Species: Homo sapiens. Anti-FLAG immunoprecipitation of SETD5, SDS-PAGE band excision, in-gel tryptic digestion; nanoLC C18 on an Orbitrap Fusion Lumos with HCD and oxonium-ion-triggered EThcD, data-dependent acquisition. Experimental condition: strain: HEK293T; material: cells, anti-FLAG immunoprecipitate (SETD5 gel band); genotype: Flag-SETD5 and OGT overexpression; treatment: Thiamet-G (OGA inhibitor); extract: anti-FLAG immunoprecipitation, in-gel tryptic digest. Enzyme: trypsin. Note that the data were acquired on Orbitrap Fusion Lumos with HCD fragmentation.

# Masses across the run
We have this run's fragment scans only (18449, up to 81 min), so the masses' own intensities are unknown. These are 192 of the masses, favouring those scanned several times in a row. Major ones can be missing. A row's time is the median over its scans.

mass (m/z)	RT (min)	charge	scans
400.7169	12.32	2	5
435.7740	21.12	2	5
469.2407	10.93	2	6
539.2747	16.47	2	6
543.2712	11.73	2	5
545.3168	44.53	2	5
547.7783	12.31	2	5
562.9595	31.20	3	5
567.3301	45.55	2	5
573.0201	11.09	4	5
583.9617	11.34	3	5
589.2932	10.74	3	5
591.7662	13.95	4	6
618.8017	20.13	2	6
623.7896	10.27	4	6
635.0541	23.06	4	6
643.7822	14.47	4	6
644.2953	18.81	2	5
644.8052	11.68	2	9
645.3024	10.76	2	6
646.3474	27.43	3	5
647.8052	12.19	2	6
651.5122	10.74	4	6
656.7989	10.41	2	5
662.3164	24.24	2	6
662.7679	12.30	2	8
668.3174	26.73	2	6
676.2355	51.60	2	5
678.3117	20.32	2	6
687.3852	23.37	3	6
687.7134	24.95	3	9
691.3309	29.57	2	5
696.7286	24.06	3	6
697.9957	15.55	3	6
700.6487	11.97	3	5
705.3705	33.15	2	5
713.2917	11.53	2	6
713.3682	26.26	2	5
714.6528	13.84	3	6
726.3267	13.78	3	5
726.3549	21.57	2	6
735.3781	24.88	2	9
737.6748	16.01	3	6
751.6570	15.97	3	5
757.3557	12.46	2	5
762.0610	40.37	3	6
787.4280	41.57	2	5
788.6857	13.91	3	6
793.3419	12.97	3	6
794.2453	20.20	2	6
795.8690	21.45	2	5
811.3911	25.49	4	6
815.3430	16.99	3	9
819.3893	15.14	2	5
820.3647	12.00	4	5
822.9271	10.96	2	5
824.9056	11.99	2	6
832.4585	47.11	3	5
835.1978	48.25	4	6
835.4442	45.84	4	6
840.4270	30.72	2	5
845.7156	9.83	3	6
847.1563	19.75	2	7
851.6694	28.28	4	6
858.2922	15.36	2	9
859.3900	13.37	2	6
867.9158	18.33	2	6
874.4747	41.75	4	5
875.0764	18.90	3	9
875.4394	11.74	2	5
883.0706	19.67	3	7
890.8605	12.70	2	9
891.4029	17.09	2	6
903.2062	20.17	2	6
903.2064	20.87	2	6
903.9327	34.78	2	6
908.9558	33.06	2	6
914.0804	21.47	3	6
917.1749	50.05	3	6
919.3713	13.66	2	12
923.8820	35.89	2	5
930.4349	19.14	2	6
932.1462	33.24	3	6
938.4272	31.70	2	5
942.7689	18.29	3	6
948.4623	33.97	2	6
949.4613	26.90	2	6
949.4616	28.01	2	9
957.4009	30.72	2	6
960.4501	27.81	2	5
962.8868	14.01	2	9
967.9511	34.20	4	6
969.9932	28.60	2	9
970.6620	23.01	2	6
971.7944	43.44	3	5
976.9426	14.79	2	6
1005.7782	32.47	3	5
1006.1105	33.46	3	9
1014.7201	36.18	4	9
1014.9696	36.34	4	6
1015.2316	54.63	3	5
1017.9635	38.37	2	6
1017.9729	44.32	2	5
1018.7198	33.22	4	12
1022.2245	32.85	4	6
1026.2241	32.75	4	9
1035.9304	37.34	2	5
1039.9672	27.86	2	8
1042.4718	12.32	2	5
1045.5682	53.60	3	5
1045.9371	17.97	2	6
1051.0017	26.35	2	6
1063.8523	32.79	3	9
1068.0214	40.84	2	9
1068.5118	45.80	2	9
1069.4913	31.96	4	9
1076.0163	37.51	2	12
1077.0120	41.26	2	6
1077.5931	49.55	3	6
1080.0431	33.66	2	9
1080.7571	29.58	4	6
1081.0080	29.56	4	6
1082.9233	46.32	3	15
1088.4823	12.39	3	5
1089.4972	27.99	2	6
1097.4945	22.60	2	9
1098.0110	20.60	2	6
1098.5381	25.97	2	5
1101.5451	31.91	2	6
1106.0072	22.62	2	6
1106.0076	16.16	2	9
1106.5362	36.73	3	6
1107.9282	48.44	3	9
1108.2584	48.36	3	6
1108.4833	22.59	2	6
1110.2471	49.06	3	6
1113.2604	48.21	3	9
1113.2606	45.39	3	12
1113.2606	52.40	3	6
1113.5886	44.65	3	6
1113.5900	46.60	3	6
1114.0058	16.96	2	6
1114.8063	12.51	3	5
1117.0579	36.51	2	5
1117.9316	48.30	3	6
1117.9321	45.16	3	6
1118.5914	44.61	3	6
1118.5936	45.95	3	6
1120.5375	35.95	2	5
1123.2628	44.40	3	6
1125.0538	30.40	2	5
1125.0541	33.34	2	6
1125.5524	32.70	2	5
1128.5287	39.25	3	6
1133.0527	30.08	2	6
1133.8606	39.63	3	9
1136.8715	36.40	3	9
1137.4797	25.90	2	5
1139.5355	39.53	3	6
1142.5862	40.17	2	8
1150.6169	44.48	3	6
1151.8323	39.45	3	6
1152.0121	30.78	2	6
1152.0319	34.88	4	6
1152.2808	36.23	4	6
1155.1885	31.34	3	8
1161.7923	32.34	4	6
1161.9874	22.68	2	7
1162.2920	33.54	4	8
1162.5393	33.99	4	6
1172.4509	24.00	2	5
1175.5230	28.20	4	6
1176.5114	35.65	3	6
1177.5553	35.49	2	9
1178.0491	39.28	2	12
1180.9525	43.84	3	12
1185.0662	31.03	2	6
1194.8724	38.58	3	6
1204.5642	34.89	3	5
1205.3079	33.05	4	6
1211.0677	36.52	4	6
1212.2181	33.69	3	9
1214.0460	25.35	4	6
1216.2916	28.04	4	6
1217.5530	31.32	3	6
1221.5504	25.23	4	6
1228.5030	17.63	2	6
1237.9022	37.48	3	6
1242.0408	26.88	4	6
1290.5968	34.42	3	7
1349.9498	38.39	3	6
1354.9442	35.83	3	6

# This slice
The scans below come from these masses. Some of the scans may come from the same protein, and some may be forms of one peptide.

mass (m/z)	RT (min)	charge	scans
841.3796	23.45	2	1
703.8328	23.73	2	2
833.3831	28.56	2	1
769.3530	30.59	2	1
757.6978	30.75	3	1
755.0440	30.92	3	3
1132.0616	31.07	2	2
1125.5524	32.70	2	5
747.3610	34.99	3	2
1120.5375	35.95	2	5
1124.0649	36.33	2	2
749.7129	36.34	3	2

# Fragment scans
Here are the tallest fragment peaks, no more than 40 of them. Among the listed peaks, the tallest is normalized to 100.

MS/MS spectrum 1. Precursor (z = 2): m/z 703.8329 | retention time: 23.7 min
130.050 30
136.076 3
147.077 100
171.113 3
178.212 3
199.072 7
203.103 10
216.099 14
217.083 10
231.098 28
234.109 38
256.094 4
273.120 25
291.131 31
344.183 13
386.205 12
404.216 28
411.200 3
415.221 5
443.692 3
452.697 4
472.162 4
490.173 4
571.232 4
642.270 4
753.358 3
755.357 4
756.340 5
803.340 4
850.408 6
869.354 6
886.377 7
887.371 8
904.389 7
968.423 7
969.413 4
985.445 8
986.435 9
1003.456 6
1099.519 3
Peptide: TELAC(+57.02)NNTVIGSQ 0.99
Protein: Histone-lysine N-methyltransferase SETD5 (SETD5, Q9C0A6)
Matched peaks:
| m/z | ion |
|---|---|
| 130.050 | y1-NH3 |
| 147.077 | y1 |
| 171.113 | internal-IG |
| 203.103 | a2 |
| 216.099 | y2-H2O |
| 217.083 | y2-NH3 |
| 231.098 | b2 |
| 234.109 | y2 |
| 273.120 | y3-H2O |
| 291.131 | y3 |
| 344.183 | b3 |
| 386.205 | y4-H2O |
| 404.216 | y4 |
| 415.221 | b4 |
| 490.173 | internal-C(+57.02)NNT |
| 803.340 | b7 |
| 886.377 | b8-H2O |
| 904.389 | b8 |
| 985.445 | b9-H2O |
| 986.435 | b9-NH3 |
| 1003.456 | b9 |
| 1099.519 | b10-NH3 |

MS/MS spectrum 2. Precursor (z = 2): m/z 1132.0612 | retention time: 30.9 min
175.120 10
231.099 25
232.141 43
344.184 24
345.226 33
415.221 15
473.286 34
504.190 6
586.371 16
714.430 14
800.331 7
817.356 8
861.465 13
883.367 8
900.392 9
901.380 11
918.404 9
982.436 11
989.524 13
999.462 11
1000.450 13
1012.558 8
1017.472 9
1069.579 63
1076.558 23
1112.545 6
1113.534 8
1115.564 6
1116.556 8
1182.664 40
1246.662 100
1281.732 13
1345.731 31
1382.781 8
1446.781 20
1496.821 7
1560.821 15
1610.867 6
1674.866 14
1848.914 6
Relative to scan 1, this peptide measures about 856.46 Da heavier. The peaks in common include that scan's b2, b3 and b4.
Peptide: TELAC(+71.04)NNTVIGSQM(+15.99)QLQLGR 0.90
Protein: Histone-lysine N-methyltransferase SETD5 (SETD5, Q9C0A6)
Matched peaks:
| m/z | ion |
|---|---|
| 175.120 | y1 |
| 231.099 | b2 |
| 232.141 | y2 |
| 344.184 | b3 |
| 345.226 | y3 |
| 415.221 | b4 |
| 473.286 | y4 |
| 504.190 | internal-C(+71.04)NNT |
| 586.371 | y5 |
| 714.430 | y6 |
| 800.331 | b7-NH3 |
| 817.356 | b7 |
| 861.465 | y7 |
| 900.392 | b8-H2O |
| 901.380 | b8-NH3 |
| 918.404 | b8 |
| 989.524 | y8 |
| 999.462 | b9-H2O |
| 1000.450 | b9-NH3 |
| 1012.558 | y9-CH4SO |
| 1017.472 | b9 |
| 1069.579 | y10-CH4SO |
| 1076.558 | y9 |
| 1112.545 | b10-H2O |
| 1113.534 | b10-NH3 |
| 1115.564 | y10-H2O |
| 1116.556 | y10-NH3 |
| 1182.664 | y11-CH4SO |
| 1246.662 | y11 |
| 1281.732 | y12-CH4SO |
| 1345.731 | y12 |
| 1382.781 | y13-CH4SO |
| 1446.781 | y13 |
| 1496.821 | y14-CH4SO |
| 1560.821 | y14 |
| 1610.867 | y15-CH4SO |
| 1674.866 | y15 |
| 1848.914 | y16 |

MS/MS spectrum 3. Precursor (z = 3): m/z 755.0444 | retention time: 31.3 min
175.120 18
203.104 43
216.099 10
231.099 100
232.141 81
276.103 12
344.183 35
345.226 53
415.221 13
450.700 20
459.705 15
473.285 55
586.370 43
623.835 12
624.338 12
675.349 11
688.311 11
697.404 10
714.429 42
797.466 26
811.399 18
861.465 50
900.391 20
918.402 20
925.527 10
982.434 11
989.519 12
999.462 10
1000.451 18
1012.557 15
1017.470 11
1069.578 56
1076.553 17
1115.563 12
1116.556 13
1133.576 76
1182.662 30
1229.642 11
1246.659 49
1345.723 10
Same neutral mass as scan 2, at another charge and at about the same time. The peaks in common include scan 2's y4, y5, y6, y7, y8, y9, y11 and y12.
Peptide: TELAC(+71.04)NNTVIGSQM(+15.99)QLQLGR 0.70
Protein: Histone-lysine N-methyltransferase SETD5 (SETD5, Q9C0A6), if the peptide is right
Matched peaks:
| m/z | ion |
|---|---|
| 175.120 | y1 |
| 203.104 | a2 |
| 216.099 | internal-NT |
| 231.099 | b2 |
| 232.141 | y2 |
| 276.103 | internal-QM(+15.99) |
| 344.183 | b3 |
| 345.226 | y3 |
| 415.221 | b4 |
| 473.285 | y4 |
| 586.370 | y5 |
| 623.835 | y11 2+ |
| 624.338 | y11 2+ iso1 |
| 697.404 | y6-NH3 |
| 714.429 | y6 |
| 797.466 | y7-CH4SO |
| 861.465 | y7 |
| 900.391 | b8-H2O |
| 918.402 | b8 |
| 925.527 | y8-CH4SO |
| 989.519 | y8 |
| 999.462 | b9-H2O |
| 1000.451 | b9-NH3 |
| 1012.557 | y9-CH4SO |
| 1017.470 | b9 |
| 1069.578 | y10-CH4SO |
| 1076.553 | y9 |
| 1115.563 | y10-H2O |
| 1116.556 | y10-NH3 |
| 1133.576 | y10 |
| 1182.662 | y11-CH4SO |
| 1229.642 | y11-NH3 |
| 1246.659 | y11 |
| 1345.723 | y12 |

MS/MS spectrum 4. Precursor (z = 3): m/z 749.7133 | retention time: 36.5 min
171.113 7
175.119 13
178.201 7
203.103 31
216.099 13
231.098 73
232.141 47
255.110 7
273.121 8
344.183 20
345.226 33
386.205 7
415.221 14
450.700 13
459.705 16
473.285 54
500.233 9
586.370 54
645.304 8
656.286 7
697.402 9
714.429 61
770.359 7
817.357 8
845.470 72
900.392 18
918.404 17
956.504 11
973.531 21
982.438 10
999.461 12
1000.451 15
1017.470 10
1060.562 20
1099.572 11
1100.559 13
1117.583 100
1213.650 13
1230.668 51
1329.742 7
Compared with scan 2, the neutral mass is about 15.99 Da lighter. Shared peaks include that scan's b8, b9, y1, y2, y3, y4, y5 and y6. Shifted by that mass: that scan's y7 to 845.470, y8 to 973.531, y9 to 1060.562, y11 to 1230.668, y12 to 1329.742.
Peptide: TELAC(+71.04)NNTVIGSQMQLQLGR 0.70
Protein: Histone-lysine N-methyltransferase SETD5 (SETD5, Q9C0A6), if the peptide is right
Matched peaks:
| m/z | ion |
|---|---|
| 171.113 | internal-IG |
| 175.119 | y1 |
| 203.103 | a2 |
| 216.099 | internal-NT |
| 231.098 | b2 |
| 232.141 | y2 |
| 255.110 | internal-GSQ-H2O |
| 273.121 | internal-GSQ |
| 344.183 | b3 |
| 345.226 | y3 |
| 386.205 | internal-IGSQ |
| 415.221 | b4 |
| 473.285 | y4 |
| 586.370 | y5 |
| 697.402 | y6-NH3 |
| 714.429 | y6 |
| 817.357 | b7 |
| 845.470 | y7 |
| 900.392 | b8-H2O |
| 918.404 | b8 |
| 956.504 | y8-NH3 |
| 973.531 | y8 |
| 999.461 | b9-H2O |
| 1000.451 | b9-NH3 |
| 1017.470 | b9 |
| 1060.562 | y9 |
| 1099.572 | y10-H2O |
| 1100.559 | y10-NH3 |
| 1117.583 | y10 |
| 1213.650 | y11-NH3 |
| 1230.668 | y11 |
| 1329.742 | y12 |

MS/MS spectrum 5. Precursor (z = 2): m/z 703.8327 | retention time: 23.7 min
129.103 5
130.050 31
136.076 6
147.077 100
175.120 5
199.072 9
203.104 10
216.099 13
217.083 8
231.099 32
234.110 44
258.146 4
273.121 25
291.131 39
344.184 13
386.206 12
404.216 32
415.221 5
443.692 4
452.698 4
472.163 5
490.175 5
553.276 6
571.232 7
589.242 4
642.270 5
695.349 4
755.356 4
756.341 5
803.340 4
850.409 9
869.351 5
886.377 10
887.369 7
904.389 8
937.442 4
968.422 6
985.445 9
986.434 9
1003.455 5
Same precursor as scan 1 and at about the same time. The peaks in common include that scan's b4, b7, b8, b9, y1, y2, y3 and y4.
Peptide: TELAC(+57.02)NNTVIGSQ 0.99
Protein: Histone-lysine N-methyltransferase SETD5 (SETD5, Q9C0A6)
Matched peaks:
| m/z | ion |
|---|---|
| 130.050 | y1-NH3 |
| 147.077 | y1 |
| 203.104 | a2 |
| 216.099 | y2-H2O |
| 217.083 | y2-NH3 |
| 231.099 | b2 |
| 234.110 | y2 |
| 258.146 | internal-IGS |
| 273.121 | y3-H2O |
| 291.131 | y3 |
| 344.184 | b3 |
| 386.206 | y4-H2O |
| 404.216 | y4 |
| 415.221 | b4 |
| 490.175 | internal-C(+57.02)NNT |
| 803.340 | b7 |
| 886.377 | b8-H2O |
| 887.369 | b8-NH3 |
| 904.389 | b8 |
| 985.445 | b9-H2O |
| 986.434 | b9-NH3 |
| 1003.455 | b9 |

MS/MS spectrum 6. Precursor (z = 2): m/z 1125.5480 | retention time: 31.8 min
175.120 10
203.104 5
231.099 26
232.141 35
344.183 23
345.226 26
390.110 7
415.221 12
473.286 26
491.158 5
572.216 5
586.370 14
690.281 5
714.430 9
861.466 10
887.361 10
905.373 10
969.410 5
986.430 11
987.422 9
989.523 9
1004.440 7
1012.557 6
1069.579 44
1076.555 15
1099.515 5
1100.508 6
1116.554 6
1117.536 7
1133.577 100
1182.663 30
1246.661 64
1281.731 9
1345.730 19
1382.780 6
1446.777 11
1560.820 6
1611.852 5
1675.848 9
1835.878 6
Relative to scan 2, the neutral mass is about 13.03 Da lighter. The peaks in common include scan 2's y6, y7, y8, y9, y11, y12, y13 and y14. Shifted by that mass: scan 2's b8 to 905.373, b9 to 1004.440, y16 to 1835.878.
Peptide: TELAC(+57.02)N(+0.98)NTVIGSQM(+15.99)QLQLGR 0.99
Protein: Histone-lysine N-methyltransferase SETD5 (SETD5, Q9C0A6)
Matched peaks:
| m/z | ion |
|---|---|
| 175.120 | y1 |
| 203.104 | a2 |
| 231.099 | b2 |
| 232.141 | y2 |
| 344.183 | b3 |
| 345.226 | y3 |
| 390.110 | internal-C(+57.02)N(+0.98)N |
| 415.221 | b4 |
| 473.286 | y4 |
| 491.158 | internal-C(+57.02)N(+0.98)NT |
| 586.370 | y5 |
| 690.281 | b6 |
| 714.430 | y6 |
| 861.466 | y7 |
| 887.361 | b8-H2O |
| 905.373 | b8 |
| 986.430 | b9-H2O |
| 987.422 | b9-NH3 |
| 989.523 | y8 |
| 1004.440 | b9 |
| 1012.557 | y9-CH4SO |
| 1069.579 | y10-CH4SO |
| 1076.555 | y9 |
| 1099.515 | b10-H2O |
| 1100.508 | b10-NH3 |
| 1116.554 | parent-H2O 2+ |
| 1133.577 | y10 |
| 1182.663 | y11-CH4SO |
| 1246.661 | y11 |
| 1281.731 | y12-CH4SO |
| 1345.730 | y12 |
| 1382.780 | y13-CH4SO |
| 1446.777 | y13 |
| 1560.820 | y14 |
| 1611.852 | y15-CH4SO |
| 1675.848 | y15 |
| 1835.878 | y16 |

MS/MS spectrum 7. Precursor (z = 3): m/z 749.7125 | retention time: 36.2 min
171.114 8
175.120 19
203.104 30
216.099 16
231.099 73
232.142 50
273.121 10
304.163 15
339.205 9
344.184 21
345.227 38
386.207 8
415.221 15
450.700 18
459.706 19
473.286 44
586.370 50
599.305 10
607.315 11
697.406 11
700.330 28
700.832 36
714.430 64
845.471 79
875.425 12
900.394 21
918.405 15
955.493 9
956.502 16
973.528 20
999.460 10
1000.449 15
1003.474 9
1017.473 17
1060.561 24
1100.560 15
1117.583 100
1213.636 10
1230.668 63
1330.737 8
Against scan 2, this peptide measures about 15.99 Da lighter. Shared peaks include that scan's b8, b9, y1, y2, y3, y4, y5 and y6. Moved by the same mass: that scan's y7 to 845.471, y8 to 973.528, y9 to 1060.561, y11 to 1230.668.
Peptide: TELAC(+71.04)NNTVIGSQMQLQLGR 0.70
Protein: Histone-lysine N-methyltransferase SETD5 (SETD5, Q9C0A6), if the peptide is right
Matched peaks:
| m/z | ion |
|---|---|
| 171.114 | internal-IG |
| 175.120 | y1 |
| 203.104 | a2 |
| 216.099 | internal-NT |
| 231.099 | b2 |
| 232.142 | y2 |
| 273.121 | internal-GSQ |
| 344.184 | b3 |
| 345.227 | y3 |
| 386.207 | internal-IGSQ |
| 415.221 | b4 |
| 473.286 | y4 |
| 586.370 | y5 |
| 697.406 | y6-NH3 |
| 714.430 | y6 |
| 845.471 | y7 |
| 900.394 | b8-H2O |
| 918.405 | b8 |
| 956.502 | y8-NH3 |
| 973.528 | y8 |
| 999.460 | b9-H2O |
| 1000.449 | b9-NH3 |
| 1017.473 | b9 |
| 1060.561 | y9 |
| 1100.560 | y10-NH3 |
| 1117.583 | y10 |
| 1213.636 | y11-NH3 |
| 1230.668 | y11 |

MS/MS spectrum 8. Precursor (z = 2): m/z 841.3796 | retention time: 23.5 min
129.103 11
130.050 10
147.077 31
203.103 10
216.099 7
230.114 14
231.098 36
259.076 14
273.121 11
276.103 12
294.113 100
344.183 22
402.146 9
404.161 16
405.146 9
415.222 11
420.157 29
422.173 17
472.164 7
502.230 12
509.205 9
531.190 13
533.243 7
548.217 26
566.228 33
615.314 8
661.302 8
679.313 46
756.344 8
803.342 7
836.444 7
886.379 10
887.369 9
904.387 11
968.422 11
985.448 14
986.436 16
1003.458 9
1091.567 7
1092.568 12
Relative to scan 1, the neutral mass is about 275.09 Da heavier. The peaks in common include that scan's b2, b3, b4, b7, b8, b9 and y1. Shifted by that mass: scan 1's y2 to 509.205 (y4 here), y3 to 566.228 (y5 here), y4 to 679.313 (y6 here).
Peptide: TELAC(+57.02)NNTVIGSQM(+15.99)Q 0.99
Protein: Histone-lysine N-methyltransferase SETD5 (SETD5, Q9C0A6)
Matched peaks:
| m/z | ion |
|---|---|
| 130.050 | y1-NH3 |
| 147.077 | y1 |
| 203.103 | a2 |
| 216.099 | internal-NT |
| 230.114 | y2-CH4SO |
| 231.098 | b2 |
| 273.121 | internal-GSQ |
| 276.103 | y2-H2O |
| 294.113 | y2 |
| 344.183 | b3 |
| 404.161 | y3-H2O |
| 405.146 | y3-NH3 |
| 415.222 | b4 |
| 420.157 | internal-GSQM(+15.99) |
| 422.173 | y3 |
| 502.230 | y5-CH4SO |
| 509.205 | y4 |
| 548.217 | y5-H2O |
| 566.228 | y5 |
| 615.314 | y6-CH4SO |
| 661.302 | y6-H2O |
| 679.313 | y6 |
| 803.342 | b7 |
| 886.379 | b8-H2O |
| 887.369 | b8-NH3 |
| 904.387 | b8 |
| 985.448 | b9-H2O |
| 986.436 | b9-NH3 |
| 1003.458 | b9 |

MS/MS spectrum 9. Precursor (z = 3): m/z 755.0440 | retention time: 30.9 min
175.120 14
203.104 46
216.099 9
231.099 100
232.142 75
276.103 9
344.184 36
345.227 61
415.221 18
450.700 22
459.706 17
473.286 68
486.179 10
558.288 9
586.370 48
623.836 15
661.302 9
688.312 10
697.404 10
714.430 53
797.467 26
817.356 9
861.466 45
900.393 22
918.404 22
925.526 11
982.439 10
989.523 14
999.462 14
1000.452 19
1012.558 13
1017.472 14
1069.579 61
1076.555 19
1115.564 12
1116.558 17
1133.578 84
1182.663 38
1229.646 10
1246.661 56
Same neutral mass as scan 2, in a different charge state and at about the same time. Recurring here: that scan's y3, y4, y5, y6, y7, y8, y9 and y11.
Peptide: TELAC(+71.04)NNTVIGSQM(+15.99)QLQLGR 0.70
Protein: Histone-lysine N-methyltransferase SETD5 (SETD5, Q9C0A6), if the peptide is right
Matched peaks:
| m/z | ion |
|---|---|
| 175.120 | y1 |
| 203.104 | a2 |
| 216.099 | internal-NT |
| 231.099 | b2 |
| 232.142 | y2 |
| 276.103 | internal-QM(+15.99) |
| 344.184 | b3 |
| 345.227 | y3 |
| 415.221 | b4 |
| 473.286 | y4 |
| 558.288 | y10-H2O 2+ |
| 586.370 | y5 |
| 623.836 | y11 2+ |
| 697.404 | y6-NH3 |
| 714.430 | y6 |
| 797.467 | y7-CH4SO |
| 817.356 | b7 |
| 861.466 | y7 |
| 900.393 | b8-H2O |
| 918.404 | b8 |
| 925.526 | y8-CH4SO |
| 989.523 | y8 |
| 999.462 | b9-H2O |
| 1000.452 | b9-NH3 |
| 1012.558 | y9-CH4SO |
| 1017.472 | b9 |
| 1069.579 | y10-CH4SO |
| 1076.555 | y9 |
| 1115.564 | y10-H2O |
| 1116.558 | y10-NH3 |
| 1133.578 | y10 |
| 1182.663 | y11-CH4SO |
| 1229.646 | y11-NH3 |
| 1246.661 | y11 |

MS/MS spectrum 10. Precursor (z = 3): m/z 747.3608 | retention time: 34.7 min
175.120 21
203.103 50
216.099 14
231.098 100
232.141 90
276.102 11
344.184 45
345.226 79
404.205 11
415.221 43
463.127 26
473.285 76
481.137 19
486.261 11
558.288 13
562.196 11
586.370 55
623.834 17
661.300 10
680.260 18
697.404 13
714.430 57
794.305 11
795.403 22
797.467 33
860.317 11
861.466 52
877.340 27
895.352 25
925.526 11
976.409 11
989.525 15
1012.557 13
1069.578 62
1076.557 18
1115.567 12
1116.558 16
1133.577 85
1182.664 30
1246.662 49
Against scan 6, the neutral mass is about 10.02 Da lighter. The peaks in common include that scan's y4, y5, y6, y7, y8, y9, y10 and y11. Moved by the same mass: that scan's b6 to 680.260, b8 to 895.352.
Peptide: TELAC(+47.98)NNTVIGSQM(+15.99)QLQLGR 0.85
Protein: Histone-lysine N-methyltransferase SETD5 (SETD5, Q9C0A6)
Matched peaks:
| m/z | ion |
|---|---|
| 175.120 | y1 |
| 203.103 | a2 |
| 216.099 | internal-NT |
| 231.098 | b2 |
| 232.141 | y2 |
| 276.102 | internal-QM(+15.99) |
| 344.184 | b3 |
| 345.226 | y3 |
| 415.221 | b4 |
| 473.285 | y4 |
| 481.137 | internal-C(+47.98)NNT |
| 558.288 | y10-H2O 2+ |
| 586.370 | y5 |
| 623.834 | y11 2+ |
| 680.260 | b6 |
| 697.404 | y6-NH3 |
| 714.430 | y6 |
| 794.305 | b7 |
| 797.467 | y7-CH4SO |
| 861.466 | y7 |
| 877.340 | b8-H2O |
| 895.352 | b8 |
| 925.526 | y8-CH4SO |
| 976.409 | b9-H2O |
| 989.525 | y8 |
| 1012.557 | y9-CH4SO |
| 1069.578 | y10-CH4SO |
| 1076.557 | y9 |
| 1115.567 | y10-H2O |
| 1116.558 | y10-NH3 |
| 1133.577 | y10 |
| 1182.664 | y11-CH4SO |
| 1246.662 | y11 |

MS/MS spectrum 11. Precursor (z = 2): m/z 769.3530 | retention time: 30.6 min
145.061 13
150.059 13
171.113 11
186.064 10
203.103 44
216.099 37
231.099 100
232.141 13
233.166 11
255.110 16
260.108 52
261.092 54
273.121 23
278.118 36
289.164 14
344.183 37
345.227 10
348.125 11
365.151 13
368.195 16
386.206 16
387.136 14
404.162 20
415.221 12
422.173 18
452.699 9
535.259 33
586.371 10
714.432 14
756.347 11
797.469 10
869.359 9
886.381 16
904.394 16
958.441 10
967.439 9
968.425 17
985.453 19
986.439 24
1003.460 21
Relative to scan 1, this peptide measures about 131.04 Da heavier. Shared peaks include scan 1's b2, b3, b4, b8 and b9. Shifted by that mass: scan 1's y1 to 278.118 (y2 here), y2 to 365.151 (y3 here), y3 to 422.173 (y4 here), y4 to 535.259 (y5 here).
Peptide: TELAC(+57.02)NNTVIGSQM 0.99
Protein: Histone-lysine N-methyltransferase SETD5 (SETD5, Q9C0A6)
Matched peaks:
| m/z | ion |
|---|---|
| 145.061 | internal-GS |
| 150.059 | y1 |
| 171.113 | internal-IG |
| 203.103 | a2 |
| 216.099 | internal-NT |
| 231.099 | b2 |
| 255.110 | internal-GSQ-H2O |
| 260.108 | y2-H2O |
| 261.092 | y2-NH3 |
| 273.121 | internal-GSQ |
| 278.118 | y2 |
| 344.183 | b3 |
| 348.125 | y3-NH3 |
| 365.151 | y3 |
| 386.206 | internal-IGSQ |
| 404.162 | y4-H2O |
| 415.221 | b4 |
| 422.173 | y4 |
| 535.259 | y5 |
| 886.381 | b8-H2O |
| 904.394 | b8 |
| 985.453 | b9-H2O |
| 986.439 | b9-NH3 |
| 1003.460 | b9 |

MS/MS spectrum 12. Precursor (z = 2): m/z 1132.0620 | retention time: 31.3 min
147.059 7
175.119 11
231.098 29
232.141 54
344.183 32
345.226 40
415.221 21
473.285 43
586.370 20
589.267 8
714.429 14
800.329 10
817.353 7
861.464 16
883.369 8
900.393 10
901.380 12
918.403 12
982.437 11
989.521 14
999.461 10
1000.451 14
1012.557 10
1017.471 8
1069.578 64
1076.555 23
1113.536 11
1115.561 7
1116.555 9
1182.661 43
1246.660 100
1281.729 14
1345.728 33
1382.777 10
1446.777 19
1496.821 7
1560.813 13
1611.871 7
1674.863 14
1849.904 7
The same precursor as scan 2 and at about the same time. Shared peaks include that scan's y7, y8, y9, y11, y12, y13, y14 and y15.
Peptide: TELAC(+71.04)NNTVIGSQM(+15.99)QLQLGR 0.90
Protein: Histone-lysine N-methyltransferase SETD5 (SETD5, Q9C0A6)
Matched peaks:
| m/z | ion |
|---|---|
| 175.119 | y1 |
| 231.098 | b2 |
| 232.141 | y2 |
| 344.183 | b3 |
| 345.226 | y3 |
| 415.221 | b4 |
| 473.285 | y4 |
| 586.370 | y5 |
| 589.267 | b5 |
| 714.429 | y6 |
| 800.329 | b7-NH3 |
| 817.353 | b7 |
| 861.464 | y7 |
| 900.393 | b8-H2O |
| 901.380 | b8-NH3 |
| 918.403 | b8 |
| 989.521 | y8 |
| 999.461 | b9-H2O |
| 1000.451 | b9-NH3 |
| 1012.557 | y9-CH4SO |
| 1017.471 | b9 |
| 1069.578 | y10-CH4SO |
| 1076.555 | y9 |
| 1113.536 | b10-NH3 |
| 1115.561 | y10-H2O |
| 1116.555 | y10-NH3 |
| 1182.661 | y11-CH4SO |
| 1246.660 | y11 |
| 1281.729 | y12-CH4SO |
| 1345.728 | y12 |
| 1382.777 | y13-CH4SO |
| 1446.777 | y13 |
| 1496.821 | y14-CH4SO |
| 1560.813 | y14 |
| 1674.863 | y15 |

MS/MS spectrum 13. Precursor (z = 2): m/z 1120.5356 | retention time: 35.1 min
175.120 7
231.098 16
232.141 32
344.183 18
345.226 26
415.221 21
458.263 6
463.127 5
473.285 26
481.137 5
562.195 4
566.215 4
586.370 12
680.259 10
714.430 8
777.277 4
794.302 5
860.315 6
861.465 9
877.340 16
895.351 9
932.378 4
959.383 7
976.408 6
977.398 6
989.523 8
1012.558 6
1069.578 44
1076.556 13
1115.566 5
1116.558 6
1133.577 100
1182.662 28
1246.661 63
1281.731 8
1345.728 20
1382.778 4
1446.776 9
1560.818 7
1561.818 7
The same neutral mass as scan 10, in a different charge state and at about the same time. Recurring here: scan 10's y4, y5, y6, y7, y8, y9, y10 and y11.
Peptide: TELAC(+47.98)NNTVIGSQM(+15.99)QLQLGR 0.90
Protein: Histone-lysine N-methyltransferase SETD5 (SETD5, Q9C0A6)
Matched peaks:
| m/z | ion |
|---|---|
| 175.120 | y1 |
| 231.098 | b2 |
| 232.141 | y2 |
| 344.183 | b3 |
| 345.226 | y3 |
| 415.221 | b4 |
| 473.285 | y4 |
| 481.137 | internal-C(+47.98)NNT |
| 566.215 | b5 |
| 586.370 | y5 |
| 680.259 | b6 |
| 714.430 | y6 |
| 777.277 | b7-NH3 |
| 794.302 | b7 |
| 861.465 | y7 |
| 877.340 | b8-H2O |
| 895.351 | b8 |
| 976.408 | b9-H2O |
| 977.398 | b9-NH3 |
| 989.523 | y8 |
| 1012.558 | y9-CH4SO |
| 1069.578 | y10-CH4SO |
| 1076.556 | y9 |
| 1115.566 | y10-H2O |
| 1116.558 | y10-NH3 |
| 1133.577 | y10 |
| 1182.662 | y11-CH4SO |
| 1246.661 | y11 |
| 1281.731 | y12-CH4SO |
| 1345.728 | y12 |
| 1382.778 | y13-CH4SO |
| 1446.776 | y13 |
| 1560.818 | y14 |
| 1561.818 | y14 iso1 |

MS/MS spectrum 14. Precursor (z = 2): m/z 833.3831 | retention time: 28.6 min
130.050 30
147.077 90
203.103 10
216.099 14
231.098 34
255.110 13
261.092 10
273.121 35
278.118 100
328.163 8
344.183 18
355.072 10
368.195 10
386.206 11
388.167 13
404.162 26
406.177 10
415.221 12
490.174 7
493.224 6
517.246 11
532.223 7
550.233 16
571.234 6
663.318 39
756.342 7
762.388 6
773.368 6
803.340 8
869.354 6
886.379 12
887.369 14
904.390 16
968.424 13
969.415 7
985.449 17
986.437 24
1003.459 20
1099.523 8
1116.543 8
Relative to scan 8, the neutral mass is about 15.99 Da lighter. The peaks in common include scan 8's b2, b3, b4, b7, b8, b9 and y1. Shifted by that mass: that scan's y2 to 278.118, y3 to 406.177, y5 to 550.233, y6 to 663.318.
Peptide: TELAC(+57.02)NNTVIGSQMQ 0.99
Protein: Histone-lysine N-methyltransferase SETD5 (SETD5, Q9C0A6)
Matched peaks:
| m/z | ion |
|---|---|
| 130.050 | y1-NH3 |
| 147.077 | y1 |
| 203.103 | a2 |
| 216.099 | internal-NT |
| 231.098 | b2 |
| 255.110 | internal-GSQ-H2O |
| 261.092 | y2-NH3 |
| 273.121 | internal-GSQ |
| 278.118 | y2 |
| 344.183 | b3 |
| 386.206 | internal-IGSQ |
| 388.167 | y3-H2O |
| 404.162 | internal-GSQM |
| 406.177 | y3 |
| 415.221 | b4 |
| 490.174 | internal-C(+57.02)NNT |
| 532.223 | y5-H2O |
| 550.233 | y5 |
| 663.318 | y6 |
| 762.388 | y7 |
| 803.340 | b7 |
| 886.379 | b8-H2O |
| 887.369 | b8-NH3 |
| 904.390 | b8 |
| 985.449 | b9-H2O |
| 986.437 | b9-NH3 |
| 1003.459 | b9 |
| 1099.523 | b10-NH3 |
| 1116.543 | b10 |

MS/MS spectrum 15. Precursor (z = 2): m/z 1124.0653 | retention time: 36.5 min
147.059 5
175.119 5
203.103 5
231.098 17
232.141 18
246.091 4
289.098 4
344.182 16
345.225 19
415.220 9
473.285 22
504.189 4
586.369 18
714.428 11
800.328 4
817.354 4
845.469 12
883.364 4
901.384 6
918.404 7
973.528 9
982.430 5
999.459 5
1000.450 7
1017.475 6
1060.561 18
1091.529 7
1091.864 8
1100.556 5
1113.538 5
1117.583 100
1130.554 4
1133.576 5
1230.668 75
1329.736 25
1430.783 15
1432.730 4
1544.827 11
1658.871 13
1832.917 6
Compared with scan 2, the neutral mass is about 15.99 Da lighter. Recurring here: scan 2's b8, b9, y1, y2, y3, y4, y5 and y6. Shifted by that mass: scan 2's y7 to 845.469, y8 to 973.528, y9 to 1060.561, y11 to 1230.668, y12 to 1329.736.
Peptide: TELAC(+71.04)NNTVIGSQMQLQLGR 0.90
Protein: Histone-lysine N-methyltransferase SETD5 (SETD5, Q9C0A6)
Matched peaks:
| m/z | ion |
|---|---|
| 175.119 | y1 |
| 203.103 | a2 |
| 231.098 | b2 |
| 232.141 | y2 |
| 246.091 | internal-AC(+71.04) |
| 289.098 | internal-C(+71.04)N |
| 344.182 | b3 |
| 345.225 | y3 |
| 415.220 | b4 |
| 473.285 | y4 |
| 504.189 | internal-C(+71.04)NNT |
| 586.369 | y5 |
| 714.428 | y6 |
| 800.328 | b7-NH3 |
| 817.354 | b7 |
| 845.469 | y7 |
| 918.404 | b8 |
| 973.528 | y8 |
| 999.459 | b9-H2O |
| 1000.450 | b9-NH3 |
| 1017.475 | b9 |
| 1060.561 | y9 |
| 1100.556 | y10-NH3 |
| 1113.538 | b10-NH3 |
| 1117.583 | y10 |
| 1130.554 | b10 |
| 1230.668 | y11 |
| 1329.736 | y12 |
| 1430.783 | y13 |
| 1544.827 | y14 |
| 1658.871 | y15 |
| 1832.917 | y16 |

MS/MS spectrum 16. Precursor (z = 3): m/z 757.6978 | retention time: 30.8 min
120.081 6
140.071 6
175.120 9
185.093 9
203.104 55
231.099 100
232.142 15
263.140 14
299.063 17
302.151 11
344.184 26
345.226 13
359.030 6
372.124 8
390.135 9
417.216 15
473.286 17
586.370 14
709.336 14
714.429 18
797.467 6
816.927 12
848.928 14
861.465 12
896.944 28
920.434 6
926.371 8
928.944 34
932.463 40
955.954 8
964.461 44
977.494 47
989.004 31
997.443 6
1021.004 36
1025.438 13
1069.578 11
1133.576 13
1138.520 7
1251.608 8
Peptide: no confident match

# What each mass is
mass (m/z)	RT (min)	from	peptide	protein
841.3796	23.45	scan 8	TELAC(+57.02)NNTVIGSQM(+15.99)Q	SETD5
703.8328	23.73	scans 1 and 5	TELAC(+57.02)NNTVIGSQ	SETD5
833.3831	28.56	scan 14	TELAC(+57.02)NNTVIGSQMQ	SETD5
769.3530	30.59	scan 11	TELAC(+57.02)NNTVIGSQM	SETD5
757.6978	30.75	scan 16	unlabelled	-
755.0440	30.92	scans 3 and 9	TELAC(+71.04)NNTVIGSQM(+15.99)QLQLGR (uncertain)	SETD5, if the peptide is right
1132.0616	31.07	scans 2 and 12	TELAC(+71.04)NNTVIGSQM(+15.99)QLQLGR	SETD5
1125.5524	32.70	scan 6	TELAC(+57.02)N(+0.98)NTVIGSQM(+15.99)QLQLGR	SETD5
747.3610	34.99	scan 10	TELAC(+47.98)NNTVIGSQM(+15.99)QLQLGR	SETD5
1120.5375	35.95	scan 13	TELAC(+47.98)NNTVIGSQM(+15.99)QLQLGR	SETD5
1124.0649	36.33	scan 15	TELAC(+71.04)NNTVIGSQMQLQLGR	SETD5
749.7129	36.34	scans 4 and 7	TELAC(+71.04)NNTVIGSQMQLQLGR (uncertain)	SETD5, if the peptide is right

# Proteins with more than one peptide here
- Scans 1, 2, 5, 6, 8, 10, 11, 12, 13, 14 and 15: 4 peptides of Histone-lysine N-methyltransferase SETD5 (SETD5, Q9C0A6). These scans cover residues 256-275 of its 1442 residues. Scans 3, 4, 7 and 9 may belong here too.